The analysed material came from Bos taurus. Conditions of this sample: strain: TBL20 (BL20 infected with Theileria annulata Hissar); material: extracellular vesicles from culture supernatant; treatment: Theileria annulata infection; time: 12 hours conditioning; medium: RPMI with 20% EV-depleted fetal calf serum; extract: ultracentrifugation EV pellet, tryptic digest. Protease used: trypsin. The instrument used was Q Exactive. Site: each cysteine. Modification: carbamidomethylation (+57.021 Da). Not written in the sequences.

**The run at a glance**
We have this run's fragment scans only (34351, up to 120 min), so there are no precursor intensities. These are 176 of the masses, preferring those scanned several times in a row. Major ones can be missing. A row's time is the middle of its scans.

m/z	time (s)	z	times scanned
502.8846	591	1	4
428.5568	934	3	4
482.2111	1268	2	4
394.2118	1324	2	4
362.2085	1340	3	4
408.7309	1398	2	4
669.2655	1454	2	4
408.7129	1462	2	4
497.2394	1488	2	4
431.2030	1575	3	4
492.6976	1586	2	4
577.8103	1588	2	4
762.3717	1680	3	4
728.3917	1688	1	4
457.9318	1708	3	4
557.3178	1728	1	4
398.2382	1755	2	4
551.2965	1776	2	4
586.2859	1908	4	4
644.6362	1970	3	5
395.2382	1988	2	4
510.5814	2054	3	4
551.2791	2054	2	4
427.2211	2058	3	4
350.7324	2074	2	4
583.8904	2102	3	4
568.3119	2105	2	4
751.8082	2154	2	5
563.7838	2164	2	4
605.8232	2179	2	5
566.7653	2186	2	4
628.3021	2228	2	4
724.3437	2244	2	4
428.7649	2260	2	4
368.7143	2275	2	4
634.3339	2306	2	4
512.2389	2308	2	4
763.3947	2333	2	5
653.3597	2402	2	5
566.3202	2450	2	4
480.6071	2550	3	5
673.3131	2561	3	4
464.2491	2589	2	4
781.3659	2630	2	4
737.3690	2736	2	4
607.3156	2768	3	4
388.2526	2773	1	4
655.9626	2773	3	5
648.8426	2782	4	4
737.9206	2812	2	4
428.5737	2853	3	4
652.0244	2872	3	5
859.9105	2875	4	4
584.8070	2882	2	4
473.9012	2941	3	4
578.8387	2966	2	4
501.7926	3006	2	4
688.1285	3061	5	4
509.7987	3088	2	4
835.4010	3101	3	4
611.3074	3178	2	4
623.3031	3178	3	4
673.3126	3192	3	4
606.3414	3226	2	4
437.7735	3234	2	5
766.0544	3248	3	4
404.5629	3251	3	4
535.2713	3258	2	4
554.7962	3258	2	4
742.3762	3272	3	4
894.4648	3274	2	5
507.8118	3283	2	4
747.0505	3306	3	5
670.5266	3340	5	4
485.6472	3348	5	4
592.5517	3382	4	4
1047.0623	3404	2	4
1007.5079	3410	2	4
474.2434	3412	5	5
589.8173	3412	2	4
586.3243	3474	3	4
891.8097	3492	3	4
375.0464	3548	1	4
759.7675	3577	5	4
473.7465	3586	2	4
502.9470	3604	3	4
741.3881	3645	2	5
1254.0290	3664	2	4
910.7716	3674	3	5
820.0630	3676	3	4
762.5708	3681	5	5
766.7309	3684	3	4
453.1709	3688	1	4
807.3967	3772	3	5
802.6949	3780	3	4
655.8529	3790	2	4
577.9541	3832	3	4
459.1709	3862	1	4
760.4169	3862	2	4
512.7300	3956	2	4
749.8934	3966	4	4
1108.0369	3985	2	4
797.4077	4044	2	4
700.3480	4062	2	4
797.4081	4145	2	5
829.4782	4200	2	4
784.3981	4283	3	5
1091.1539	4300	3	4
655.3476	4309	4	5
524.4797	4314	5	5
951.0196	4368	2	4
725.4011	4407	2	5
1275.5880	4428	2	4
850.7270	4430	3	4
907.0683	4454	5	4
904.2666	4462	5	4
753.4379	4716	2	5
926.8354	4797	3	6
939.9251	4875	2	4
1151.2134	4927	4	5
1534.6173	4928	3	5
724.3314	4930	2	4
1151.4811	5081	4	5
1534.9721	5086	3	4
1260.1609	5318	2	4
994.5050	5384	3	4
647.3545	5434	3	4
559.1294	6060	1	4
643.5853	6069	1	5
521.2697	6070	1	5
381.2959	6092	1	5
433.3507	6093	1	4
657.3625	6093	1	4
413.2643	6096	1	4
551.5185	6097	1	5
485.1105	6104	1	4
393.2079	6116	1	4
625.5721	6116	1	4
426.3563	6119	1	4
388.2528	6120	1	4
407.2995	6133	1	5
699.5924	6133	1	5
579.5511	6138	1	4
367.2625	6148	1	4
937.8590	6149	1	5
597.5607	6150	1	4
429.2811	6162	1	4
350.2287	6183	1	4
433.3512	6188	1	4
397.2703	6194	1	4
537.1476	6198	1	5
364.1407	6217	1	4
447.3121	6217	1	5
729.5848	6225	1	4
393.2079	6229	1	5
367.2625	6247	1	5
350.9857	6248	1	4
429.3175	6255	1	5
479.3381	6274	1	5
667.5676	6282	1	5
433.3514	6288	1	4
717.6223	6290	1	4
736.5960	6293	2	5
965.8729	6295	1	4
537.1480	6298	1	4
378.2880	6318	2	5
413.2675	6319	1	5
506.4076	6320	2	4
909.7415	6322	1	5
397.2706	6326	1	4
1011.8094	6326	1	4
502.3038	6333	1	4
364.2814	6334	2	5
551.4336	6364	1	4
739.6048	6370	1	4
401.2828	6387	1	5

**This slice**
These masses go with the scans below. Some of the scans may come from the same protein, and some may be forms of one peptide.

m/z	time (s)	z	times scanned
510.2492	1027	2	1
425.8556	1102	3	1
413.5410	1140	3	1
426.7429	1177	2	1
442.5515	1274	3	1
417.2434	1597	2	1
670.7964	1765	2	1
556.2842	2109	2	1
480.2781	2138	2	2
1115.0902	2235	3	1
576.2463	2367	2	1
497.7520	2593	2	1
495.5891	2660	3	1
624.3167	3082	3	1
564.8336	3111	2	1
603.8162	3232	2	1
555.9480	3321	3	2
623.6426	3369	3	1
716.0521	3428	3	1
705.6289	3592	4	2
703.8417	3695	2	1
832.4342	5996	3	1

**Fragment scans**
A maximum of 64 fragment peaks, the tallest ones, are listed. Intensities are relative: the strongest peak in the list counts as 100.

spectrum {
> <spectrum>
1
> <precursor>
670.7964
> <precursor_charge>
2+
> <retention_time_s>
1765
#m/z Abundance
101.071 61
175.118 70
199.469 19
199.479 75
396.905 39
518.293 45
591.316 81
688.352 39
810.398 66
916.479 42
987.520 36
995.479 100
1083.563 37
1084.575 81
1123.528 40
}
Peaks accounted for:
101.071: imm Q
175.118: y1
518.293: y4
810.398: y6
995.479: y8
1123.528: y9
Matches: {"GCQGQYETIER": "confident"}
Protein: TBC1 domain family member 10A (TBC1D10A, F1MB46)

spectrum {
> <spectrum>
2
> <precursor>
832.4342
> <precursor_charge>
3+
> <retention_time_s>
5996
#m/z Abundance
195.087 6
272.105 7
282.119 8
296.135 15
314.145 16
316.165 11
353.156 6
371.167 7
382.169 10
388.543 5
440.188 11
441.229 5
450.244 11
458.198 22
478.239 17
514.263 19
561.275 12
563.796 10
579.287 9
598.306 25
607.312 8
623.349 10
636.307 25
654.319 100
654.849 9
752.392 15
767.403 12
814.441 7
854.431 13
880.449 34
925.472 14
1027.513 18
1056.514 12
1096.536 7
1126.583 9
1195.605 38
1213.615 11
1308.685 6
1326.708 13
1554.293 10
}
Peaks accounted for:
195.087: GH internal
282.119: SGH internal
296.135: y3-H2O
314.145: y3
316.165: LMA internal
353.156: y4-H2O
371.167: y4
382.169: b4
440.188: y5-H2O
458.198: y5
478.239: PVSGH internal
514.263: b9++
563.796: b10++
579.287: PVSGHT internal
598.306: b11-H2O++
607.312: b11++
623.349: b6
636.307: y7-H2O
654.319: y7
654.849: b12-H2O++
752.392: b7
767.403: y8
854.431: y9
880.449: b8
925.472: y10
1027.513: b9
1056.514: y11
1126.583: b10
1195.605: b11-H2O
1213.615: b11
1308.685: b12-H2O
1326.708: b12
Matches: {"[Gln->pyro-Glu]-QAAQKLEQFVSLLMASIPVSGHTG": "confident"}
Protein: Purine nucleoside phosphorylase (PNP, P55859)

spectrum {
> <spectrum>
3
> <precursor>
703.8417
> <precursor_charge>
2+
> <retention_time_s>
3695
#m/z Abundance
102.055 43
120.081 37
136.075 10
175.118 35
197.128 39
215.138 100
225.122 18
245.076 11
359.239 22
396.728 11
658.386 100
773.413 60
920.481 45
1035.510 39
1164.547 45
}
Peaks accounted for:
102.055: a1
120.081: imm F
175.118: y1
215.138: a2
225.122: b2-H2O
245.076: ED internal
359.239: y3
658.386: y6
773.413: y7
920.481: y8
1035.510: y9
1164.547: y10
Matches: {"EIEDFDGLEALR": "confident"}
Protein: Ran GTPase-activating protein 1 (RANGAP1, A0A3Q1NF03)

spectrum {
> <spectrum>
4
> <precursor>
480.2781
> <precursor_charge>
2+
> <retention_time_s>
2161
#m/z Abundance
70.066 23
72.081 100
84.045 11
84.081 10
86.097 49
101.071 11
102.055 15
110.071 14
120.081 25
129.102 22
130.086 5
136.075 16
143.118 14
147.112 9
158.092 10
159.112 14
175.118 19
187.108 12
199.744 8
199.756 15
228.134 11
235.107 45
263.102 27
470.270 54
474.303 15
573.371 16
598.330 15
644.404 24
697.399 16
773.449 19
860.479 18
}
Peaks accounted for:
72.081: imm V
84.045: imm E-H2O
86.097: imm L/I
102.055: imm E
158.092: y1-NH3
159.112: a2
175.118: y1
187.108: b2
474.303: y4
573.371: y5
644.404: y6
773.449: y7
860.479: y8
Matches: {"VSEAVVSIR": "tentative", "VSEAVVSLR": "tentative"}
I/L variants: identical fragment masses.
Protein: Multidrug resistance-associated protein 4 (LOC528412, A0AAA9TUR1)

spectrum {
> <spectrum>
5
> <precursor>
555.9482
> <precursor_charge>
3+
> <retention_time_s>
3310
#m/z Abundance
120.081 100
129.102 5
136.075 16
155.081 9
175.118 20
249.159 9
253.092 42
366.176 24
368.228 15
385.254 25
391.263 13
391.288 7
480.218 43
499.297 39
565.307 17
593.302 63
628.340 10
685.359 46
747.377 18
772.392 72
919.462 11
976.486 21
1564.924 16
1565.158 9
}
Peaks accounted for:
120.081: imm F
155.081: PG internal
175.118: y1
253.092: b2
366.176: b3
368.228: y3-NH3
385.254: y3
480.218: b4
499.297: y4
565.307: a5
593.302: b5
628.340: y5
685.359: y6
747.377: b7
772.392: y7
919.462: y8
976.486: y9
Matches: {"DHINLPGFSGENPLR": "confident"}
Protein: Purine nucleoside phosphorylase (PNP, P55859)

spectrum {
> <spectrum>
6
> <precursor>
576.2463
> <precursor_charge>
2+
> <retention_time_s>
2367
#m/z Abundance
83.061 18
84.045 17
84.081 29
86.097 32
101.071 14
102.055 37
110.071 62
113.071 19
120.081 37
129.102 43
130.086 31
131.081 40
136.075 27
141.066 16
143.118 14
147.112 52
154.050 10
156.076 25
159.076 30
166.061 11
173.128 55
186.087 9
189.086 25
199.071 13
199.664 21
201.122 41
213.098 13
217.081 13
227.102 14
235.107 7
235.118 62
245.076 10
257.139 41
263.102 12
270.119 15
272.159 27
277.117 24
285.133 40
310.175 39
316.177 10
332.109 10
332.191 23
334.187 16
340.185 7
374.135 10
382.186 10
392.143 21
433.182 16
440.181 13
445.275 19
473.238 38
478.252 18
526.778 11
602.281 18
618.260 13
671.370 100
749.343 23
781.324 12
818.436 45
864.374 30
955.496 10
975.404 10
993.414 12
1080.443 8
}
Peaks accounted for:
84.045: imm E-H2O
84.081: imm K-NH3
102.055: imm E
120.081: imm F
129.102: y1-H2O
130.086: y1-NH3
131.081: a2
136.075: imm Y
141.066: b2-H2O
147.112: y1
159.076: b2
310.175: y2
332.109: SED internal
374.135: EDF-H2O internal
392.143: EDF internal
440.181: FEY internal
473.238: y3
602.281: y4
749.343: y5
864.374: y6
975.404: y7-H2O
993.414: y7
1080.443: y8
Matches: {"ASEDFEYYK": "confident"}
Protein: Choline transporter-like protein 2 (SLC44A2, A5D7H3)

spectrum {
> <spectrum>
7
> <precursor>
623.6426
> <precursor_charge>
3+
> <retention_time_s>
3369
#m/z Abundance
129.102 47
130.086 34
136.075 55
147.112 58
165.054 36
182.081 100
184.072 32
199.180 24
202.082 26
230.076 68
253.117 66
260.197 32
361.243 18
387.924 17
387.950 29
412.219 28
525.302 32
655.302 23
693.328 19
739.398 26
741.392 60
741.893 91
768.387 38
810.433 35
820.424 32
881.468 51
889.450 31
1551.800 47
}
Peaks accounted for:
129.102: y1-H2O
130.086: y1-NH3
136.075: imm Y
147.112: y1
202.082: a2
230.076: b2
260.197: y2
361.243: y3
741.392: y12++
741.893: y12++ isotope
820.424: y14++
Matches: {"NDGTPERPYFMSLTLK": "fairly confident"}
Protein: Choline transporter-like protein 2 (SLC44A2, A5D7H3)

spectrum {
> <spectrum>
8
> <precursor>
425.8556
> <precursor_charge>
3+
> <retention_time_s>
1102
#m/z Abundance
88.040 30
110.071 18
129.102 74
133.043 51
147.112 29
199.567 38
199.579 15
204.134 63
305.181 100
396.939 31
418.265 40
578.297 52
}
Peaks accounted for:
110.071: imm H
129.102: y1-H2O
133.043: imm C(cam)
147.112: y1
204.134: y2
305.181: y3
418.265: y4
578.297: y5
Matches: {"NNHCTACLTGK": "confident"}
Protein: Amidophosphoribosyltransferase (PPAT, A0AAA9T338)

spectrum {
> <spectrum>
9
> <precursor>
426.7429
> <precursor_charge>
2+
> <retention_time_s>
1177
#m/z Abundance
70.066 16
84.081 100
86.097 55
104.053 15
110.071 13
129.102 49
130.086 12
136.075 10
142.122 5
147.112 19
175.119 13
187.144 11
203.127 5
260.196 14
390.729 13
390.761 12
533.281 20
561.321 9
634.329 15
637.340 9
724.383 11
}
Peaks accounted for:
84.081: imm K-NH3
86.097: imm L/I
129.102: y1-H2O
130.086: y1-NH3
136.075: imm Y
147.112: y1
260.196: y2
561.321: y5
724.383: y6
Matches: {"KYATELK": "confident"}
Protein: Complement component C9 (C9, Q3MHN2)

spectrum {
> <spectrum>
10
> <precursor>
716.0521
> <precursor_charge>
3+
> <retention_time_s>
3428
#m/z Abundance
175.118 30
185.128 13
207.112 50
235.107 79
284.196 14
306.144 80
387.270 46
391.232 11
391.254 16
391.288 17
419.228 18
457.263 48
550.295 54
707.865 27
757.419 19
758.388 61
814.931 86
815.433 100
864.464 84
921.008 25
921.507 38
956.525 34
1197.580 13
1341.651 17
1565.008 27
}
Peaks accounted for:
175.118: y1
185.128: AL internal
207.112: a2
235.107: b2
284.196: ALV internal
306.144: b3
387.270: y3
391.232: a4
419.228: b4
457.263: y8++
550.295: y10++
707.865: y13++
757.419: y7
758.388: y14++
814.931: y15++
815.433: y15++ isotope
864.464: y16++
921.008: y17++
921.507: y17++ isotope
956.525: y18++
1197.580: y11-NH3
Matches: {"AYALVLTTVDADRPSADVLR": "confident"}
Protein: Receptor-type tyrosine-protein phosphatase eta (PTPRJ, A0A3Q1M6K1)

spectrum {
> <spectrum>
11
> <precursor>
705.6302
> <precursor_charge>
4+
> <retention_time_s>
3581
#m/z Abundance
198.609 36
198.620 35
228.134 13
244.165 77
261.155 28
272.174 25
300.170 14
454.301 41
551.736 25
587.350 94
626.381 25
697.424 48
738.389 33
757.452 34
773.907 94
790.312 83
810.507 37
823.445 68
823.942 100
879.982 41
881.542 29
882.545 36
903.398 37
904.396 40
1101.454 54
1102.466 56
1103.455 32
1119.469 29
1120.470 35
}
Peaks accounted for:
228.134: GLG internal
261.155: y2
272.174: a2
300.170: b2
587.350: y6
738.389: b6
757.452: y8
773.907: b13++
823.445: b14++
823.942: b14++ isotope
879.982: b15++
Matches: {"WLLSHTEQRPQVAVICGSGLGGLVNK": "fairly confident"}
Protein: Purine nucleoside phosphorylase (PNP, P55859)
Probable co-eluting peptide: RGTDECAIESIALAATPIPK (3+, m/z 705.04): y2 244.165, y4 454.301, y6 626.381, y7 697.424, b7 790.312, y8 810.507, y9 881.542, b8 903.398, b10 1119.469

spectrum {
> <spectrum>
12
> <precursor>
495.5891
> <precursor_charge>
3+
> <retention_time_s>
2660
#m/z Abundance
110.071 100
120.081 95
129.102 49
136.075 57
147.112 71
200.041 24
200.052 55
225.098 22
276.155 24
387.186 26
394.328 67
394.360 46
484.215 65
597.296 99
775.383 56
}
Peaks accounted for:
110.071: imm H
129.102: y1-H2O
147.112: y1
225.098: b2
276.155: y2
387.186: y3-H2O
484.215: b5
597.296: b6
775.383: y6
Matches: {"HSSTALLEQLEEK": "confident"}
Protein: Centrosomal protein of 55 kDa (CEP55, E1B8M0)

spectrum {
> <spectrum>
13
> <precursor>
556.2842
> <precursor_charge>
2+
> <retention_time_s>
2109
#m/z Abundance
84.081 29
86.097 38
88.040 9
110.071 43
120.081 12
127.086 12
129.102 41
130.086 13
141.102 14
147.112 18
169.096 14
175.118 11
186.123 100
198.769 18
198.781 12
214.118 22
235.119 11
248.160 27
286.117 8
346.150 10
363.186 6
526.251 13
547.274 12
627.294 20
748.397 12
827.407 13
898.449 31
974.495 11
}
Peaks accounted for:
84.081: imm K-NH3
86.097: imm L/I
88.040: imm D
129.102: y1-H2O
130.086: y1-NH3
147.112: y1
186.123: a2
214.118: b2
248.160: y2
363.186: y3
526.251: y4
547.274: precursor-H2O++
627.294: y5
827.407: y7
898.449: y8
Matches: {"NVASLTYDTK": "confident"}
Protein: Complement component C9 (C9, Q3MHN2)

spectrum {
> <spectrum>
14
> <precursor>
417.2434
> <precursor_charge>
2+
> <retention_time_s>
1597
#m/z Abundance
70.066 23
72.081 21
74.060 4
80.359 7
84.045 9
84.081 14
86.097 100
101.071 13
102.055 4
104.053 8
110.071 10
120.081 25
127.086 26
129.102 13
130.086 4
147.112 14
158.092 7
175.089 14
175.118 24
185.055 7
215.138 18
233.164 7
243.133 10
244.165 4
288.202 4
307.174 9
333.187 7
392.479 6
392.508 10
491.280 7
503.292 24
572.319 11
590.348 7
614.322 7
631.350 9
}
Peaks accounted for: -
Matches: no peptide assigned

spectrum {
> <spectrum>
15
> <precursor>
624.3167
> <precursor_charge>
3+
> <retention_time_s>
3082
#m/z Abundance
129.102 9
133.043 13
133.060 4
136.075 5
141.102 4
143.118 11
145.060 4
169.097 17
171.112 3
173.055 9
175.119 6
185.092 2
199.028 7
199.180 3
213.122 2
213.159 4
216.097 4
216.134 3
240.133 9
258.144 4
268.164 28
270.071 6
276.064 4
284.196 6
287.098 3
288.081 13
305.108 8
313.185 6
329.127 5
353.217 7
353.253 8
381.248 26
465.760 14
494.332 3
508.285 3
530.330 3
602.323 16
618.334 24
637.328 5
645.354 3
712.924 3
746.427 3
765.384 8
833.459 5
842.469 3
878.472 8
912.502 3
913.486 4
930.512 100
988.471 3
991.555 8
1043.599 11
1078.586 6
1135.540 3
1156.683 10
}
Peaks accounted for:
133.043: imm C(cam)
141.102: PA-CO internal
143.118: AV-CO internal
145.060: a2
169.097: PA internal
171.112: AV internal
173.055: b2
175.119: y1
185.092: PS internal
213.159: VL internal
216.134: SK internal
268.164: PAV internal
270.071: b3-H2O
276.064: DC internal
284.196: AVL internal
288.081: b3
313.185: PSK internal
329.127: CPA internal
381.248: PAVL internal
465.760: y8++
494.332: PAVLI internal
618.334: y5
746.427: y6
833.459: y7
912.502: y8-H2O
913.486: y8-NH3
930.512: y8
1043.599: y9
1156.683: y10
Matches: {"DGDCPAVLIPSKPFAQR": "confident"}
Protein: Choline transporter-like protein 2 (SLC44A2, A5D7H3)

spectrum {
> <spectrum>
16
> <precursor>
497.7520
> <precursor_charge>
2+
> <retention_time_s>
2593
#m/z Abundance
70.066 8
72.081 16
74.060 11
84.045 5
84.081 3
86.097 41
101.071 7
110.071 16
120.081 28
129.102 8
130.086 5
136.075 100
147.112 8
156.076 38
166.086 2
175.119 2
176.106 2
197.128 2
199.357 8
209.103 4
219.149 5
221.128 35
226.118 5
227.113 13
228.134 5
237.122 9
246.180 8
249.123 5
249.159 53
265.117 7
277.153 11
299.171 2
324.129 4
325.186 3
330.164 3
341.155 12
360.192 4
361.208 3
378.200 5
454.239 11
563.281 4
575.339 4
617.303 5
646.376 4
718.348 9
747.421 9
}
Peaks accounted for:
74.060: imm T
86.097: imm L/I
110.071: imm H
136.075: imm Y
156.076: y1
209.103: y2-H2O
227.113: y2
228.134: LN internal
237.122: TY-CO internal
249.159: a2
265.117: TY internal
277.153: b2
299.171: LNA internal
324.129: y3-NH3
341.155: y3
360.192: b3-H2O
378.200: b3
454.239: y4
617.303: y5
718.348: y6
Matches: {"YLTYLNAH": "confident"}
Protein: Choline transporter-like protein 2 (SLC44A2, A5D7H3)

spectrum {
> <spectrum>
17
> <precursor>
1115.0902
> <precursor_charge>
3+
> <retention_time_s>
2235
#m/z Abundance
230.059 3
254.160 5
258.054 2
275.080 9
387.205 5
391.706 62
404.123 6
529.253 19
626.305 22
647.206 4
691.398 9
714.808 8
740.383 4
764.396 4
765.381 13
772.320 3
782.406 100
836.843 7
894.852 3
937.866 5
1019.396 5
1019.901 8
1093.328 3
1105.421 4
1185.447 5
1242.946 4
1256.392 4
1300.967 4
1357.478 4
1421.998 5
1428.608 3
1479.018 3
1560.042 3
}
Peaks accounted for:
254.160: PR internal
275.080: CN internal
387.205: b3
391.706: y6++
404.123: CNE internal
529.253: y4
714.808: y11++
765.381: y6-NH3
772.320: y12++
782.406: y6
836.843: y13++
937.866: y15++
1019.396: y16++
1019.901: y16++ isotope
1105.421: y18++
1185.447: y19++
1242.946: y20++
1357.478: y22++
1421.998: y23++
1428.608: y11
1479.018: y24++
Matches: {"LLCNEDNDCGDYSDEDNCEQDPRPPCR": "confident"}
Protein: Complement component C9 (C9, Q3MHN2)

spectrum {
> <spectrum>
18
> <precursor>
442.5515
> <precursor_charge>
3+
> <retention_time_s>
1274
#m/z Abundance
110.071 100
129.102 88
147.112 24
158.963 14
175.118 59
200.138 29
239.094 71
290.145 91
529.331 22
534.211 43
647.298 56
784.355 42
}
Peaks accounted for:
110.071: imm H
175.118: y1
200.138: b2
290.145: y2
534.211: y4
647.298: y5
784.355: y6
Matches: {"KADVQHLEDDR": "confident"}
Protein: Centrosomal protein of 55 kDa (CEP55, E1B8M0)

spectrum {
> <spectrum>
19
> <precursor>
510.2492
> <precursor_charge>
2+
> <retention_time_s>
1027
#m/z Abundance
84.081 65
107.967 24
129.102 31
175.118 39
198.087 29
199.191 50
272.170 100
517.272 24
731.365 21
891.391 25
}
Peaks accounted for:
84.081: imm K-NH3
175.118: y1
517.272: y5
731.365: y7
891.391: y8
Matches: {"KCVDAVGDR": "confident"}
Protein: Complement component C9 (C9, Q3MHN2)

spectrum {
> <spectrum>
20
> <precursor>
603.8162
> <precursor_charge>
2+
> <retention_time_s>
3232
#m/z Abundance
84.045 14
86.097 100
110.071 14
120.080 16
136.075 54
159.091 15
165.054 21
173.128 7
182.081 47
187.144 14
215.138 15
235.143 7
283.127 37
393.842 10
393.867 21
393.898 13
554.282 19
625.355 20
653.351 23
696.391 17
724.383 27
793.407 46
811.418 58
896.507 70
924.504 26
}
Peaks accounted for:
86.097: imm L/I
136.075: imm Y
159.091: imm W
182.081: y1
187.144: LT-CO internal
215.138: LT internal
283.127: y2
554.282: b4
625.355: a5
653.351: b5
696.391: a6
724.383: b6
793.407: b7-H2O
811.418: b7
896.507: a8
924.504: b8
Matches: {"RPWNVASLTY": "confident"}
Protein: Complement component C9 (C9, Q3MHN2)

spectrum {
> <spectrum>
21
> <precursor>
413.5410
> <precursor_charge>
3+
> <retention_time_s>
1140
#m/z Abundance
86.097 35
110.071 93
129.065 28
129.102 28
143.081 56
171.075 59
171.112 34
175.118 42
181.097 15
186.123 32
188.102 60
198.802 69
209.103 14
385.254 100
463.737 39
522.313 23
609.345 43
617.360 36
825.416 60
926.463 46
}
Peaks accounted for:
86.097: imm L/I
110.071: imm H
175.118: y1
188.102: a2
385.254: y3
463.737: y8++
522.313: y4
609.345: y5
825.416: y7
926.463: y8
Matches: {"NTPTSESHPLR": "confident"}
Protein: Receptor-type tyrosine-protein phosphatase eta (PTPRJ, A0A3Q1M6K1)

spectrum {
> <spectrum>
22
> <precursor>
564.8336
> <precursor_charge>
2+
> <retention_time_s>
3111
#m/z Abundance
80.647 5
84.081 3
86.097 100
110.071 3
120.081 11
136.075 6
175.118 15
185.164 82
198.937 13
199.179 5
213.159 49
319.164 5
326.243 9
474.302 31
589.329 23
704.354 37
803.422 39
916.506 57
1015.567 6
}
Peaks accounted for:
86.097: imm L/I
175.118: y1
185.164: a2
213.159: b2
326.243: b3
474.302: y4
589.329: y5
704.354: y6
803.422: y7
916.506: y8
1015.567: y9
Matches: {"IVLVDDSIVR": "confident"}
Protein: Amidophosphoribosyltransferase (PPAT, A0AAA9T338)

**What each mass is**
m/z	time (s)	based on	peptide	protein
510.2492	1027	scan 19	KCVDAVGDR	C9
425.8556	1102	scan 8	NNHCTACLTGK	PPAT
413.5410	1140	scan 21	NTPTSESHPLR	PTPRJ
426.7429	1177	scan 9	KYATELK	C9
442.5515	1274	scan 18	KADVQHLEDDR	CEP55
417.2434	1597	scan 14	unknown	-
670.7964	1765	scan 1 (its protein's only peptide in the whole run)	GCQGQYETIER	TBC1D10A (rests on one peptide)
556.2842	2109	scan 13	NVASLTYDTK	C9
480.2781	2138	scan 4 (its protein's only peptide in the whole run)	VSEAVVSIR (I or L uncertain)	Multidrug resistance-associated protein 4 (A0AAA9TUR1) (rests on one peptide)
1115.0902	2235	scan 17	LLCNEDNDCGDYSDEDNCEQDPRPPCR	C9
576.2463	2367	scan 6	ASEDFEYYK	SLC44A2
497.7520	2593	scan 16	YLTYLNAH	SLC44A2
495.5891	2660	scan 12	HSSTALLEQLEEK	CEP55
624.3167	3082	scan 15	DGDCPAVLIPSKPFAQR	SLC44A2
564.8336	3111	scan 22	IVLVDDSIVR	PPAT
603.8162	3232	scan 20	RPWNVASLTY	C9
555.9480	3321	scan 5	DHINLPGFSGENPLR	PNP
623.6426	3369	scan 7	NDGTPERPYFMSLTLK	SLC44A2
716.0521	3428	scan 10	AYALVLTTVDADRPSADVLR	PTPRJ
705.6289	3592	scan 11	WLLSHTEQRPQVAVICGSGLGGLVNK	PNP
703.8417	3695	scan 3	EIEDFDGLEALR	RANGAP1
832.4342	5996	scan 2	[Gln->pyro-Glu]-QAAQKLEQFVSLLMASIPVSGHTG	PNP

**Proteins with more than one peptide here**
- Scans 2, 5 and 11: 3 peptides of Purine nucleoside phosphorylase (PNP, P55859). These scans cover residues 16-41, 134-148 and 266-289 of its 289 residues.
- Scans 6, 7, 15 and 16: 4 peptides of Choline transporter-like protein 2 (SLC44A2, A5D7H3). These scans cover residues 120-136, 155-171 and 678-693 of its 706 residues.
- Scans 8 and 22: 2 peptides of Amidophosphoribosyltransferase (PPAT, A0AAA9T338). These scans cover residues 395-404 and 532-542 of its 549 residues.
- Scans 9, 13, 17, 19 and 20: 5 peptides of Complement component C9 (C9, Q3MHN2). These scans cover residues 75-83, 115-141, 193-205 and 439-445 of its 548 residues.
- Scans 10 and 21: 2 peptides of Receptor-type tyrosine-protein phosphatase eta (PTPRJ, A0A3Q1M6K1). These scans cover residues 897-916 and 1235-1245 of its 1386 residues.
- Scans 12 and 18: 2 peptides of Centrosomal protein of 55 kDa (CEP55, E1B8M0). These scans cover residues 95-107 and 288-298 of its 462 residues.